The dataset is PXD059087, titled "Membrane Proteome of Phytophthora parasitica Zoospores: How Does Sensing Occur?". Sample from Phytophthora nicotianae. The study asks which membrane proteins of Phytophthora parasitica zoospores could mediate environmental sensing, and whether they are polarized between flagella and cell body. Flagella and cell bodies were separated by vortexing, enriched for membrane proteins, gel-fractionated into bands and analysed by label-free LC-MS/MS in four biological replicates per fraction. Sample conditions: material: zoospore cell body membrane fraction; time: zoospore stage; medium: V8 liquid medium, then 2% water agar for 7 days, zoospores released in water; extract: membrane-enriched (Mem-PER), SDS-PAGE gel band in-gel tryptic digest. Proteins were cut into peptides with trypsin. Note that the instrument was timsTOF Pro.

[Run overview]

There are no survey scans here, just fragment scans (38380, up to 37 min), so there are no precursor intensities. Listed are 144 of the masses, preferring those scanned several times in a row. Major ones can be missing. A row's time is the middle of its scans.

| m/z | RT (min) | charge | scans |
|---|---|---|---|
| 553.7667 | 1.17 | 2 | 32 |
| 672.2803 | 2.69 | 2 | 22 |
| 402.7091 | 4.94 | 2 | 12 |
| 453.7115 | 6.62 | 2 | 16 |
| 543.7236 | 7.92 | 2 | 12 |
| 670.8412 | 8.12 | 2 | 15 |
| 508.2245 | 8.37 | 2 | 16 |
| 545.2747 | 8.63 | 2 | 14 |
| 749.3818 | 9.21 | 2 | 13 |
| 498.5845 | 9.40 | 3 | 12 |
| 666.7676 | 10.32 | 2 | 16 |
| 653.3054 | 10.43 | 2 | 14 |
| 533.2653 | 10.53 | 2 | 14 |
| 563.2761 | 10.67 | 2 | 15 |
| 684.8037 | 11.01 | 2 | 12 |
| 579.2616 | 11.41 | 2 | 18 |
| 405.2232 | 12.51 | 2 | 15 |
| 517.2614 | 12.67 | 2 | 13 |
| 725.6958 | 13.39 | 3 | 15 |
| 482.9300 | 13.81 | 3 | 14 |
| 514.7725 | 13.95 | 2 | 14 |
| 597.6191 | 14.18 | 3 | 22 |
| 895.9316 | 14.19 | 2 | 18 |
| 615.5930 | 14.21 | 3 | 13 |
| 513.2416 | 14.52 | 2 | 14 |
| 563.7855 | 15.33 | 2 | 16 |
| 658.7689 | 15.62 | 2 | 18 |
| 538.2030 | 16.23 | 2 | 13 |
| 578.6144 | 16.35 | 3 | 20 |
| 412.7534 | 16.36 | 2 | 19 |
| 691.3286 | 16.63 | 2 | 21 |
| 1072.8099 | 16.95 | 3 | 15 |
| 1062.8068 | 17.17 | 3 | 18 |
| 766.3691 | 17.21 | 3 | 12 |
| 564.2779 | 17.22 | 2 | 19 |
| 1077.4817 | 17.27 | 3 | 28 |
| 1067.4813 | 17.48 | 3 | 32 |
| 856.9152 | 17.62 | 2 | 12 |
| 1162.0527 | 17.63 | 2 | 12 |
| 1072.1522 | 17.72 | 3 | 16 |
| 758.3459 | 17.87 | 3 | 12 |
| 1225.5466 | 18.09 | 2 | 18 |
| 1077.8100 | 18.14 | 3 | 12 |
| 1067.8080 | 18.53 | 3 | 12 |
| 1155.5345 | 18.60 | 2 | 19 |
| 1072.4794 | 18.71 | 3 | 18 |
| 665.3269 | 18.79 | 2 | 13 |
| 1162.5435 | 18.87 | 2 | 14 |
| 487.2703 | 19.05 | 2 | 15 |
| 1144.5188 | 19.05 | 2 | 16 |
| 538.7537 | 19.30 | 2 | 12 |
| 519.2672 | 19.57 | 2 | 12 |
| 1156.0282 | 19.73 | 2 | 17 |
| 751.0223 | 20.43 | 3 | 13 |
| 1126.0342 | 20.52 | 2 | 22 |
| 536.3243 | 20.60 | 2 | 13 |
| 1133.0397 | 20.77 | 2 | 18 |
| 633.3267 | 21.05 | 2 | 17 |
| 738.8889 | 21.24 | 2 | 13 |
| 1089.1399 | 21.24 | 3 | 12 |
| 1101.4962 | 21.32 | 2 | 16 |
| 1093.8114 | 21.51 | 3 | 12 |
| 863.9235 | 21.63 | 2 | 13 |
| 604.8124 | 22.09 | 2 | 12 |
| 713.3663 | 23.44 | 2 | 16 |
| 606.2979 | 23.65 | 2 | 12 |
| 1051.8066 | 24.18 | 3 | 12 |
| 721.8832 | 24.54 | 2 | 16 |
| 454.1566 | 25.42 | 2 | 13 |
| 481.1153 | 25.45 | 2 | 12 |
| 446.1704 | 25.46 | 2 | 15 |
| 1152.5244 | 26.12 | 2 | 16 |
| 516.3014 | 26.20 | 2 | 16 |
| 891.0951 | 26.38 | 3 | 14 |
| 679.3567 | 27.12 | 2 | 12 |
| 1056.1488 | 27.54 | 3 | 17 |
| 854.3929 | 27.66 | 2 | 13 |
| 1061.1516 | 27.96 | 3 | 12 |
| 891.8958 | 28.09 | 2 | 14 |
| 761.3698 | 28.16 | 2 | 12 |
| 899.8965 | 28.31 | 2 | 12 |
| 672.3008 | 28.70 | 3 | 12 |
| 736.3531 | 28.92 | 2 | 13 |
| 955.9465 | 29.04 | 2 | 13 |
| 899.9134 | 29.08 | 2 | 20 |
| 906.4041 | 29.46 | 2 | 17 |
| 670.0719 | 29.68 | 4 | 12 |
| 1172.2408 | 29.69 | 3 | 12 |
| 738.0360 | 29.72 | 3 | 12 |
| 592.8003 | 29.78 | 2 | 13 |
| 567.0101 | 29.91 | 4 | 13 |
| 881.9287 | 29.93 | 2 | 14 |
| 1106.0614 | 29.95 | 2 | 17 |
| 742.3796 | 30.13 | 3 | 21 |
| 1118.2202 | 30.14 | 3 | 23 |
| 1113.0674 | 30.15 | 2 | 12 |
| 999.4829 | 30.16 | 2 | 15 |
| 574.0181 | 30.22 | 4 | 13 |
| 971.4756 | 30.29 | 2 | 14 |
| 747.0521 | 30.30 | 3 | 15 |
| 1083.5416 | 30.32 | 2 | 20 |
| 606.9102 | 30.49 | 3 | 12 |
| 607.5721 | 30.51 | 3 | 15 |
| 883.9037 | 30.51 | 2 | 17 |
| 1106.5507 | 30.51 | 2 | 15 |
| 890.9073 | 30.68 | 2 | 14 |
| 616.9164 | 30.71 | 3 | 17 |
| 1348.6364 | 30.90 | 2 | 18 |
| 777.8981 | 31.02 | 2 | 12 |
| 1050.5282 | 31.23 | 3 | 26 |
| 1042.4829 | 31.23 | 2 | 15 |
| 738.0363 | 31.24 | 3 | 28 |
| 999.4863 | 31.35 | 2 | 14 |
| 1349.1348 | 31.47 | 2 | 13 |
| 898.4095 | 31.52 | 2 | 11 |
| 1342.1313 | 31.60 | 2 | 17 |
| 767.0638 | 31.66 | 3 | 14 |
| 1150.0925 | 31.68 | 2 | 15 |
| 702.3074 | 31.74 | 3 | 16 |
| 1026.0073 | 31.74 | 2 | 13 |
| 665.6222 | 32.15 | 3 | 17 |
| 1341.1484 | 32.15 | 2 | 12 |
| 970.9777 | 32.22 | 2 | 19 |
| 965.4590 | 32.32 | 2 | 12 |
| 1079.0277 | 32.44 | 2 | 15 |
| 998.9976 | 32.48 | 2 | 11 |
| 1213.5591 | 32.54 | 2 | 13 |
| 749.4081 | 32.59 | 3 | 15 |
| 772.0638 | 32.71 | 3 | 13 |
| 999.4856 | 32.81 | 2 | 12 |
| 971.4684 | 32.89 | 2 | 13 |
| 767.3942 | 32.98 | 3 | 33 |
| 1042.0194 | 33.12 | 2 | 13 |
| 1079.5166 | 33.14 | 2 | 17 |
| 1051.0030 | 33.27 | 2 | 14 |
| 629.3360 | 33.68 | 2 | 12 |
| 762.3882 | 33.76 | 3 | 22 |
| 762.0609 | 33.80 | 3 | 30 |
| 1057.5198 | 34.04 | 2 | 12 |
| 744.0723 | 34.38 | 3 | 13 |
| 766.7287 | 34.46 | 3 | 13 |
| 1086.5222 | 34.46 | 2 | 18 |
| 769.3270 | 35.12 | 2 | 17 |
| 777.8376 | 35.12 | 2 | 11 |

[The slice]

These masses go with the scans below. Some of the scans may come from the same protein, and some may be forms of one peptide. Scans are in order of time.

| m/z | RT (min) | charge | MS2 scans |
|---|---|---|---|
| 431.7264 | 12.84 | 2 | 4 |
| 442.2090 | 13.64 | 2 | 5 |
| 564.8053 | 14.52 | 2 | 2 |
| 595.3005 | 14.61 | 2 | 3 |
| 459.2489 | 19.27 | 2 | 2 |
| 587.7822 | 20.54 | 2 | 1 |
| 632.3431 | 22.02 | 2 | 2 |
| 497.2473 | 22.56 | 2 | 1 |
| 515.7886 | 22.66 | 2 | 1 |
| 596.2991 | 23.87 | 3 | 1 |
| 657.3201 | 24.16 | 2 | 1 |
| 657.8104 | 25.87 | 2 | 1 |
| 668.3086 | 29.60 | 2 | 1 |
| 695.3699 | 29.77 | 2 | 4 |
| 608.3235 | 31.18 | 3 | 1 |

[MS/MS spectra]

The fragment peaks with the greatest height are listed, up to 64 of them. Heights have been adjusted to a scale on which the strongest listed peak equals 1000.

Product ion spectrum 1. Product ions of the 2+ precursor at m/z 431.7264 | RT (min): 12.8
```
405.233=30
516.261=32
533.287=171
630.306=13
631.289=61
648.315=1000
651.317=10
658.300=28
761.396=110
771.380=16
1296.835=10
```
Proposed peptide: TIDQMVR (almost certain, 99%)
Protein: Uncharacterized protein (L916_08022, W2J576)
What each peak is:
405.233  y_3
516.261  y_4-NH3
533.287  y_4
630.306  y_5-H2O
631.289  y_5-NH3
648.315  y_5
761.396  y_6

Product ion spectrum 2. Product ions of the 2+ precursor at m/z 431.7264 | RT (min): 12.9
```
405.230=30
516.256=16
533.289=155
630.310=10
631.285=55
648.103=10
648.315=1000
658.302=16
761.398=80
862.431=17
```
Same precursor as scan 1 and at about the same time. Recurring here: scan 1's y_3, y_4, y_5 and y_6.
Proposed peptide: TIDQMVR (almost certain, 99%)
Protein: Uncharacterized protein (L916_08022, W2J576)
What each peak is:
405.230  y_3
516.256  y_4-NH3
533.289  y_4
630.310  y_5-H2O
631.285  y_5-NH3
648.315  y_5
761.398  y_6

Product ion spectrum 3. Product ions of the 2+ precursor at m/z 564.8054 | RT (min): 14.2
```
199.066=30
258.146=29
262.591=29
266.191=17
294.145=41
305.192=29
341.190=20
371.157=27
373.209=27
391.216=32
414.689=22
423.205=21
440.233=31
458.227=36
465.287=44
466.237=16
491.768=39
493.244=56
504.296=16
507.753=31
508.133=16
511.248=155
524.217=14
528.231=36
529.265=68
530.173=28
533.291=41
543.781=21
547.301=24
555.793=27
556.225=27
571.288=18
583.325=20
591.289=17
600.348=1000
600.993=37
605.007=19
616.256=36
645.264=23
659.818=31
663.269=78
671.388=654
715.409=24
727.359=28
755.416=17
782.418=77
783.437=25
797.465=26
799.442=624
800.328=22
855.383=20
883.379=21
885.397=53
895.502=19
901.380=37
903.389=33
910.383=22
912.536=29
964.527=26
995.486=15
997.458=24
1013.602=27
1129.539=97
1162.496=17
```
Proposed peptide: ESLQAPASVAR (highly likely, 90%)
Protein: Uncharacterized protein (AM587_10006118, W2MTY3)
What each peak is:
258.146  int ASV
391.216  y_8-H2O++
458.227  b_4
491.768  y_10-NH3++
511.248  b_5-H2O
529.265  b_5
583.325  y_6-NH3
600.348  y_6
671.388  y_7
782.418  y_8-NH3
799.442  y_8
895.502  y_9-NH3
912.536  y_9

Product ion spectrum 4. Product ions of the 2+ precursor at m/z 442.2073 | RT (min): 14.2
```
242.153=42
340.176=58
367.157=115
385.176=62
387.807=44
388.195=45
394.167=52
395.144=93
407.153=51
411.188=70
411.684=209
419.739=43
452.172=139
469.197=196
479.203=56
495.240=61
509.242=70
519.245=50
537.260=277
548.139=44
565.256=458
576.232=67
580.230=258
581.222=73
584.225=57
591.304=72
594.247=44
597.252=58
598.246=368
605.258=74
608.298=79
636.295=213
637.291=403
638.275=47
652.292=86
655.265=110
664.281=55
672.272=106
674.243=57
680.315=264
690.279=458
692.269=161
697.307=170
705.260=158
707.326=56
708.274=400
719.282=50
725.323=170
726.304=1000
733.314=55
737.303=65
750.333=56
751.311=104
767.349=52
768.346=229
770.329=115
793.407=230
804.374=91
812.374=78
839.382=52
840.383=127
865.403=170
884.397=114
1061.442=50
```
Proposed peptide: no reliable match

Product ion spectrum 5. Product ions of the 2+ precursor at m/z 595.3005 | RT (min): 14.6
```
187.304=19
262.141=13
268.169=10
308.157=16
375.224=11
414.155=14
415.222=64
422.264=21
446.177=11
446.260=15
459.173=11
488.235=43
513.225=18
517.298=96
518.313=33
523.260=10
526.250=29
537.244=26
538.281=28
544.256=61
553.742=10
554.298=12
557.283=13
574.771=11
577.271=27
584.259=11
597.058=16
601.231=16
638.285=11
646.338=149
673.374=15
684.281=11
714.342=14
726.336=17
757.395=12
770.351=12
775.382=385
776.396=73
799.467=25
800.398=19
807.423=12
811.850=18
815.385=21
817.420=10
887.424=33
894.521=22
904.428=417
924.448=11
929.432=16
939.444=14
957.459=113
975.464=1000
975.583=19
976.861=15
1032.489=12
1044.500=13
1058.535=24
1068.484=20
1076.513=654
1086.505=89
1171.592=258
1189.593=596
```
Proposed peptide: LTAEEEAALDK (almost certain, 99%)
Protein: Sodium/hydrogen exchanger (AM588_10005922, A0A0W8DH04)
What each peak is:
262.141  y_2
268.169  b_3-H2O
375.224  y_3
415.222  b_4
446.260  y_4
459.173  int AEEE
488.235  y_9++
517.298  y_5
526.250  b_5-H2O
544.256  b_5
646.338  y_6
726.336  b_7-H2O
775.382  y_7
815.385  b_8
904.428  y_8
957.459  y_9-H2O
975.464  y_9
1076.513  y_10
1189.593  precursor

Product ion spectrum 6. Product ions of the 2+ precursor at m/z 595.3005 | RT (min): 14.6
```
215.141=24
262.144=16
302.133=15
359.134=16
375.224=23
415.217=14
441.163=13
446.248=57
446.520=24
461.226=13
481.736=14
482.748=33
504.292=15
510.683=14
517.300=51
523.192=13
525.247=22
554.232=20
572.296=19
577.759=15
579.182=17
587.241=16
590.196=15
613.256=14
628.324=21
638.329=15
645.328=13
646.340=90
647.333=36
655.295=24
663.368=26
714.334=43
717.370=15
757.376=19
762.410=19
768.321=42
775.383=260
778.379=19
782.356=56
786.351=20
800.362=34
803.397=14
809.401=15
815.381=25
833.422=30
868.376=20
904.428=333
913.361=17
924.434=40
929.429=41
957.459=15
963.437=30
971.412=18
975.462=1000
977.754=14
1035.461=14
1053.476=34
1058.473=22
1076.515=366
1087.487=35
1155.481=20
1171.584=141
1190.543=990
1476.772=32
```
The same precursor as scan 5 and at about the same time. Shared peaks include that scan's y_2, y_3, y_5, y_6, y_7, y_8, y_9 and y_10.
Proposed peptide: LTAEEEAALDK (almost certain, 99%)
Protein: Sodium/hydrogen exchanger (AM588_10005922, A0A0W8DH04)
What each peak is:
215.141  b_2
262.144  y_2
302.133  int TAE
375.224  y_3
415.217  b_4
517.300  y_5
628.324  y_6-H2O
646.340  y_6
655.295  b_6-H2O
757.376  y_7-H2O
775.383  y_7
815.381  b_8
904.428  y_8
957.459  y_9-H2O
975.462  y_9
1076.515  y_10

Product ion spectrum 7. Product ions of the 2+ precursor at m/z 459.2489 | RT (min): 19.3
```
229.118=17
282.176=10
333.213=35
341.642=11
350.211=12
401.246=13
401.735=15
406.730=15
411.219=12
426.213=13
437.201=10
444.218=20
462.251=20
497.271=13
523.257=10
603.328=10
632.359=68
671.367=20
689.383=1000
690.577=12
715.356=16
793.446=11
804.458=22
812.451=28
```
Proposed peptide: DIGGLESVK (almost certain, 99%)
Protein: Cell division control protein 48 (AM587_10011467, W2I822)
What each peak is:
229.118  b_2
333.213  y_3
401.735  y_8++
462.251  y_4
632.359  y_6
671.367  y_7-H2O
689.383  y_7

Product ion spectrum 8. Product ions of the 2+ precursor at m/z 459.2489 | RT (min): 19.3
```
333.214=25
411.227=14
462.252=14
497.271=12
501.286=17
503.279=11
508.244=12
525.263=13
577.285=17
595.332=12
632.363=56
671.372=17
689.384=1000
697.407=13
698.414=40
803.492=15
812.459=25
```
Same precursor as scan 7 and at about the same time. Shared peaks include that scan's y_3, y_4, y_6 and y_7.
Proposed peptide: DIGGLESVK (almost certain, 99%)
Protein: Cell division control protein 48 (AM587_10011467, W2I822)
What each peak is:
333.214  y_3
462.252  y_4
632.363  y_6
671.372  y_7-H2O
689.384  y_7

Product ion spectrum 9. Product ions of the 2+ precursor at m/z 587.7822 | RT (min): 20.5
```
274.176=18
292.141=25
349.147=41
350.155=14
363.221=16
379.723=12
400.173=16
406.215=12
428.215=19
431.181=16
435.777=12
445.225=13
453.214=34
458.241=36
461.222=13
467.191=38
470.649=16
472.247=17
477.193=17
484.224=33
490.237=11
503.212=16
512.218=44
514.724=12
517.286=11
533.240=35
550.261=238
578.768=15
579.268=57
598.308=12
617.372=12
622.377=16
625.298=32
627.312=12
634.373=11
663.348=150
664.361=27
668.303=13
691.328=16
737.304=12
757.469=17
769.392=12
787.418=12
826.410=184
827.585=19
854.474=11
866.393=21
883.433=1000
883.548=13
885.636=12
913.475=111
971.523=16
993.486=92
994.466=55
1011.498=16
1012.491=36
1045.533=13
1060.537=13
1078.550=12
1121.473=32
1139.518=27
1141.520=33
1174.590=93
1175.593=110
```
Proposed peptide: YQGYLPYDR (almost certain, 99%)
Protein: ER lumen protein-retaining receptor (AM587_10010609, W2L6V5)
What each peak is:
349.147  b_3
453.214  y_3
484.224  a_4
512.218  b_4
533.240  y_4-NH3
550.261  y_4
578.768  precursor-H2O++
579.268  precursor-NH3++
625.298  b_5
663.348  y_5
826.410  y_6
866.393  y_7-NH3
883.433  y_7
993.486  y_8-H2O
994.466  y_8-NH3
1011.498  y_8

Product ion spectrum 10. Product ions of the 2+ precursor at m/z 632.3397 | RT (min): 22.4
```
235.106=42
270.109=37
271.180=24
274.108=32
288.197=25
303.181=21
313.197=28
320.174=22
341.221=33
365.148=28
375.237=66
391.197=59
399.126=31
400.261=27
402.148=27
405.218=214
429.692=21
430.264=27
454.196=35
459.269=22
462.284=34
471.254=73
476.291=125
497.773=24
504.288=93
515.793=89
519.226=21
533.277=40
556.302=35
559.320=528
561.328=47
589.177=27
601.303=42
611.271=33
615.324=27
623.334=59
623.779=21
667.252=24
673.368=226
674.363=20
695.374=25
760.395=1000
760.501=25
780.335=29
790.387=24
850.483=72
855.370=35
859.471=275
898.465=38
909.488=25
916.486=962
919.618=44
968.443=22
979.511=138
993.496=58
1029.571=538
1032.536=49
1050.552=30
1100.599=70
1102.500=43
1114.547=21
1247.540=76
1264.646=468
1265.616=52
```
Proposed peptide: YALGVSNPSSLR (almost certain, 99%)
Protein: Cell division control protein 48 (AM587_10011467, W2I822)
What each peak is:
235.106  b_2
271.180  y_2-NH3
341.221  int ALGV
375.237  y_3
405.218  b_4
476.291  a_5
504.288  b_5
559.320  y_5
623.334  precursor-H2O++
673.368  y_6
760.395  y_7
859.471  y_8
898.465  y_9-H2O
916.486  y_9
1029.571  y_10
1100.599  y_11

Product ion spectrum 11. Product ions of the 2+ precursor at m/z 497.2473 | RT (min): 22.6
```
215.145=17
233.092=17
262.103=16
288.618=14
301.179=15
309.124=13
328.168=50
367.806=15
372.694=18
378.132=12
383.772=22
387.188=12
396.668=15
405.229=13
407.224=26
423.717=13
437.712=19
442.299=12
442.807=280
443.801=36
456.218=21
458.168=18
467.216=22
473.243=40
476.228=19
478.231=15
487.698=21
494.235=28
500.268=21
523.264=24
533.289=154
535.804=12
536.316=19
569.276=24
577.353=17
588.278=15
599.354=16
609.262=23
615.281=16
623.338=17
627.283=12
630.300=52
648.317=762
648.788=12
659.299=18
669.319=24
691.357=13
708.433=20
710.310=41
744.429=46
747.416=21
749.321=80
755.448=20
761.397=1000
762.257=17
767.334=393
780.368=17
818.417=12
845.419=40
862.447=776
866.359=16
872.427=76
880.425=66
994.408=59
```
Compared with scan 1, this peptide measures about 131.04 Da heavier. Recurring here: that scan's y_3, y_4, y_5 and y_6.
Proposed peptide: MTIDQMVR (highly likely, 90%)
Protein: Uncharacterized protein (L916_08022, W2J576)
What each peak is:
233.092  b_2
328.168  b_3-H2O
372.694  y_6-NH3++
405.229  y_3
533.289  y_4
630.300  y_5-H2O
648.317  y_5
761.397  y_6
845.419  y_7-NH3
862.447  y_7

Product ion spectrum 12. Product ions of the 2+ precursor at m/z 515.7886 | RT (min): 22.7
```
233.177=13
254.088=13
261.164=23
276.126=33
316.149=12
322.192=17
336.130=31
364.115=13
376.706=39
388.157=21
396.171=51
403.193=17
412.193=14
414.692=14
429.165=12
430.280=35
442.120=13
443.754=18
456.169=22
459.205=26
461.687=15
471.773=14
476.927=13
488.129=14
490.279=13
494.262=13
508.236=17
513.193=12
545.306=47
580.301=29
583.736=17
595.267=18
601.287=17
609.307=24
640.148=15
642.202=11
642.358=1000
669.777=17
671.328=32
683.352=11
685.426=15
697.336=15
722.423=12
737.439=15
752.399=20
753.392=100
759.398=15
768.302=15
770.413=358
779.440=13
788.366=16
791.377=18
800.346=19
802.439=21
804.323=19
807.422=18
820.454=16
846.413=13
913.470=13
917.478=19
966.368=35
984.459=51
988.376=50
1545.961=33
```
Proposed peptide: LFQPDAIAR (almost certain, 99%)
Protein: Alanine aminotransferase 2 (AM587_10017724, A0A0W8AZX3)
What each peak is:
261.164  b_2
376.706  y_7-H2O++
430.280  y_4
545.306  y_5
601.287  b_5
642.358  y_6
752.399  y_7-H2O
753.392  y_7-NH3
770.413  y_7
917.478  y_8

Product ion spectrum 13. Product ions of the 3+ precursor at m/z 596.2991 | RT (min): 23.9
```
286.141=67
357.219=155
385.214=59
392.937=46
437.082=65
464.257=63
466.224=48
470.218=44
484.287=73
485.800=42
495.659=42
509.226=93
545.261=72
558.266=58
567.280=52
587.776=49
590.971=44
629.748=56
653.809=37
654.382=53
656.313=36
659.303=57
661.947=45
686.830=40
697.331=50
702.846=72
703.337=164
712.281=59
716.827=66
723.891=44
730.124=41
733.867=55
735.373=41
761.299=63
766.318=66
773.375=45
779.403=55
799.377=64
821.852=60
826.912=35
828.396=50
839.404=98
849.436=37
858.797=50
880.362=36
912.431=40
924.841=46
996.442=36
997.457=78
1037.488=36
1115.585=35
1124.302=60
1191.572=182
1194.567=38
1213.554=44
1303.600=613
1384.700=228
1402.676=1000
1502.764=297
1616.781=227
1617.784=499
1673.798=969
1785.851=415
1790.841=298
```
Proposed peptide: LGDVVGIHTC(+57.02)GDVPYGK (almost certain, 98%)
Protein: Cell division control protein 48 (AM587_10011467, W2I822)
What each peak is:
286.141  b_3
385.214  b_4
464.257  y_4
654.382  b_7
735.373  y_7
828.396  y_16-H2O++
996.442  y_9
1303.600  y_12
1402.676  y_13
1616.781  y_15
1673.798  y_16

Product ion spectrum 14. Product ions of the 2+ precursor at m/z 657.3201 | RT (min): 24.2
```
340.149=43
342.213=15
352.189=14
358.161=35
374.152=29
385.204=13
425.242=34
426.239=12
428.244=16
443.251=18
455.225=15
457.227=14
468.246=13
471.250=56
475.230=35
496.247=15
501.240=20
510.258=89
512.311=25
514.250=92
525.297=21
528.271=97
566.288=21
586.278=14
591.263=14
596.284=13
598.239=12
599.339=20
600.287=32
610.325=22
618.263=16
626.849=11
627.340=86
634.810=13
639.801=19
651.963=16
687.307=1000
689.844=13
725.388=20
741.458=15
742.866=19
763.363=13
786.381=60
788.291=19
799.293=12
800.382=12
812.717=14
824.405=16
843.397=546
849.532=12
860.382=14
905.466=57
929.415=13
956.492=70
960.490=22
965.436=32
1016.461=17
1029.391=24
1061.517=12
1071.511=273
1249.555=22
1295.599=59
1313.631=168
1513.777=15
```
Proposed peptide: EIDIGVPDENGR (almost certain, 99%)
Protein: Cell division control protein 48 (AM587_10011467, W2I822)
What each peak is:
340.149  b_3-H2O
358.161  b_3
443.251  a_4
457.227  y_4-H2O
471.250  b_4
475.230  y_4
510.258  b_5-H2O
528.271  b_5
627.340  b_6
687.307  y_6
786.381  y_7
843.397  y_8
956.492  y_9
1071.511  y_10

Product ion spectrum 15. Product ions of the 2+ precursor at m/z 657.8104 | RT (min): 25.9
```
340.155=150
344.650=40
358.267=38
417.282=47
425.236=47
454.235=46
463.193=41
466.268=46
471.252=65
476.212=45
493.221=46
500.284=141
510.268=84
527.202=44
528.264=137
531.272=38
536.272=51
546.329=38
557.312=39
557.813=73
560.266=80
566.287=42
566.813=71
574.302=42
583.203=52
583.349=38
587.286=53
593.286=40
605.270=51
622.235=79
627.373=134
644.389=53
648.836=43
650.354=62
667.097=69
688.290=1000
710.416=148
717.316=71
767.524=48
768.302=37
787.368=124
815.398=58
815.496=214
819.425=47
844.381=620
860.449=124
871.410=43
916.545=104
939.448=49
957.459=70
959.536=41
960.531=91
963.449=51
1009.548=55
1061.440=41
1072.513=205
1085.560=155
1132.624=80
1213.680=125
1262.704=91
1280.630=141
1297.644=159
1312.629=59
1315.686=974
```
Relative to scan 14, this peptide measures about 0.98 Da heavier. Recurring here: that scan's b_4 and b_5. Shifted by that mass: that scan's y_4 to 476.212, y_6 to 688.290, y_7 to 787.368, y_8 to 844.381, y_9 to 957.459.
Proposed peptide: EIDIGVPDEN(+0.98)GR (highly likely, 90%)
Protein: Cell division control protein 48 (AM587_10011467, W2I822)
What each peak is:
340.155  b_3-H2O
344.650  y_6++
471.252  b_4
476.212  y_4
528.264  b_5
593.286  y_11++
688.290  y_6
787.368  y_7
844.381  y_8
939.448  y_9-H2O
957.459  y_9

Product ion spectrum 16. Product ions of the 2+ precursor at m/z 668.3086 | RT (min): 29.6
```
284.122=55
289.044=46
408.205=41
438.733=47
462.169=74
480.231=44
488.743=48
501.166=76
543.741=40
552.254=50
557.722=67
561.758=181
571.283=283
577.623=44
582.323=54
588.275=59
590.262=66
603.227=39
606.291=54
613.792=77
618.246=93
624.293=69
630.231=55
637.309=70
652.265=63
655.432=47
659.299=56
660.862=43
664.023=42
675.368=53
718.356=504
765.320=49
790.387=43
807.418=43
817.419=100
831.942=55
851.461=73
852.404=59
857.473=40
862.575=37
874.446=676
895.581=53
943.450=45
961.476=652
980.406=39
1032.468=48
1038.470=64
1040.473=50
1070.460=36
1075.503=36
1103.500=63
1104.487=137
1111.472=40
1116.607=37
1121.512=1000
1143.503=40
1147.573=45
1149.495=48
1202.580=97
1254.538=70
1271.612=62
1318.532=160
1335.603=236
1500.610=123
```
Proposed peptide: DVC(+57.02)SGVFNTLSH (almost certain, 99%)
Protein: Sodium/hydrogen exchanger (AM588_10005922, A0A0W8DH04)
What each peak is:
462.169  b_4
552.254  y_10-H2O++
571.283  y_5
590.262  a_6
618.246  b_6
659.299  precursor-H2O++
718.356  y_6
765.320  b_7
817.419  y_7
874.446  y_8
943.450  y_9-H2O
961.476  y_9
980.406  b_9
1075.503  b_10-H2O
1103.500  y_10-H2O
1104.487  y_10-NH3
1121.512  y_10
1202.580  y_11-H2O
1335.603  precursor

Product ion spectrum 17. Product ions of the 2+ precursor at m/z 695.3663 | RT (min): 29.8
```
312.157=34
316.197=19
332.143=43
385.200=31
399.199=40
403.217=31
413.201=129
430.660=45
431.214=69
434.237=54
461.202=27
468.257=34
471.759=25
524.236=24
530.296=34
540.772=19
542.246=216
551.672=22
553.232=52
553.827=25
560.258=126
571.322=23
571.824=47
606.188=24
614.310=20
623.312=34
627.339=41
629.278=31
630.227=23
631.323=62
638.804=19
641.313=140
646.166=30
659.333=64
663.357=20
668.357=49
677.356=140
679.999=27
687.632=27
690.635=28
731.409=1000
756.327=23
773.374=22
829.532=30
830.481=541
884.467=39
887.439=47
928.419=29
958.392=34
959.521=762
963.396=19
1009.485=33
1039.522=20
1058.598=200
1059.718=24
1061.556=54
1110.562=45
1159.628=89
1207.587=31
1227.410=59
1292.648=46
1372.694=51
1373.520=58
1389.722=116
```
Proposed peptide: ETTVEVPTVTWK (almost certain, 99%)
Protein: Cell division control protein 48 (AM587_10011467, W2I822)
What each peak is:
332.143  b_3
403.217  a_4
413.201  b_4-H2O
431.214  b_4
434.237  y_3
471.759  y_8-NH3++
542.246  b_5-H2O
560.258  b_5
571.322  y_10-H2O++
641.313  b_6-H2O
659.333  b_6
731.409  y_6
830.481  y_7
959.521  y_8
1039.522  b_10-H2O
1058.598  y_9
1159.628  y_10
1389.722  precursor

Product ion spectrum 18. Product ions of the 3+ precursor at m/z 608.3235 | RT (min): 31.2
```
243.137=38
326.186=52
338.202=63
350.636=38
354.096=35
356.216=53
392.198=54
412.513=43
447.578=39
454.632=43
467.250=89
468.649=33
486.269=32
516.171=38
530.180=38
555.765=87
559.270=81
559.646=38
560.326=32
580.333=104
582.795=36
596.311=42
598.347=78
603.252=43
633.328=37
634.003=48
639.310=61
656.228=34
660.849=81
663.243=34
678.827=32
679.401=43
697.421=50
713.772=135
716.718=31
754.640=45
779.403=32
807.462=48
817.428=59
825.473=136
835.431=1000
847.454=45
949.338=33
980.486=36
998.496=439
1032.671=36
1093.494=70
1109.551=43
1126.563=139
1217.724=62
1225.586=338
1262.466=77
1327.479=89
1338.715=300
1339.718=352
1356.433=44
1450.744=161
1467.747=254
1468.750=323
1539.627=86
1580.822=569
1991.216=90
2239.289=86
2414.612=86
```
Proposed peptide: ELLELVQYPVEHPEK (almost certain, 99%)
Protein: Cell division control protein 48 (AM587_10011467, W2I822)
What each peak is:
243.137  b_2
338.202  b_3-H2O
356.216  b_3
467.250  b_4-H2O
580.333  b_5-H2O
598.347  b_5
639.310  y_5
660.849  y_11-H2O++
679.401  b_6-H2O
697.421  b_6
807.462  b_7-H2O
817.428  y_7-H2O
825.473  b_7
835.431  y_7
847.454  y_14++
980.486  y_8-H2O
998.496  y_8
1126.563  y_9
1338.715  y_11
1339.718  y_11 isotope
1450.744  b_12
1467.747  y_12
1468.750  y_12 isotope
1580.822  y_13

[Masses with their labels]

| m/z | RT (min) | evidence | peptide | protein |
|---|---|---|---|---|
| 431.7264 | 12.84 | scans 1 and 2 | TIDQMVR | Uncharacterized protein (W2J576) |
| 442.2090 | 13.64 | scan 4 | unassigned | - |
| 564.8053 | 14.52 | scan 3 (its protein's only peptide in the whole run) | ESLQAPASVAR | Uncharacterized protein (W2MTY3) (rests on one peptide) |
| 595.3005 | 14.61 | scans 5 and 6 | LTAEEEAALDK | Sodium/hydrogen exchanger (A0A0W8DH04) |
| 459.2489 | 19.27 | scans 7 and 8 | DIGGLESVK | Cell division control protein 48 (W2I822) |
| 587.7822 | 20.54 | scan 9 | YQGYLPYDR | ER lumen protein-retaining receptor (W2L6V5) |
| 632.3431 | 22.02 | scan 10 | YALGVSNPSSLR | Cell division control protein 48 (W2I822) |
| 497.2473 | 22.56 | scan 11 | MTIDQMVR | Uncharacterized protein (W2J576) |
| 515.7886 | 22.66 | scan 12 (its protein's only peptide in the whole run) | LFQPDAIAR | Alanine aminotransferase 2 (A0A0W8AZX3) (rests on one peptide) |
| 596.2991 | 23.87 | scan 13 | LGDVVGIHTC(+57.02)GDVPYGK | Cell division control protein 48 (W2I822) |
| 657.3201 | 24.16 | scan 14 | EIDIGVPDENGR | Cell division control protein 48 (W2I822) |
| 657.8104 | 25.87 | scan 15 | EIDIGVPDEN(+0.98)GR | Cell division control protein 48 (W2I822) |
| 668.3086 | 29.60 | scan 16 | DVC(+57.02)SGVFNTLSH | Sodium/hydrogen exchanger (A0A0W8DH04) |
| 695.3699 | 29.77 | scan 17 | ETTVEVPTVTWK | Cell division control protein 48 (W2I822) |
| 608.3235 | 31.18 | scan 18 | ELLELVQYPVEHPEK | Cell division control protein 48 (W2I822) |

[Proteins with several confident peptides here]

- Scans 1, 2 and 11: 2 peptides of Uncharacterized protein (L916_08022, W2J576). These scans cover residues 1-8 of its 292 residues.
- Scans 5, 6 and 16: 2 peptides of Sodium/hydrogen exchanger (AM588_10005922, A0A0W8DH04). These scans cover residues 301-312 and 455-465 of its 539 residues.
- Scans 7, 8, 10, 13, 14, 15, 17 and 18: 6 peptides of Cell division control protein 48 (AM587_10011467, W2I822). These scans cover residues 92-108, 361-372, 449-481 and 483-497 of its 804 residues.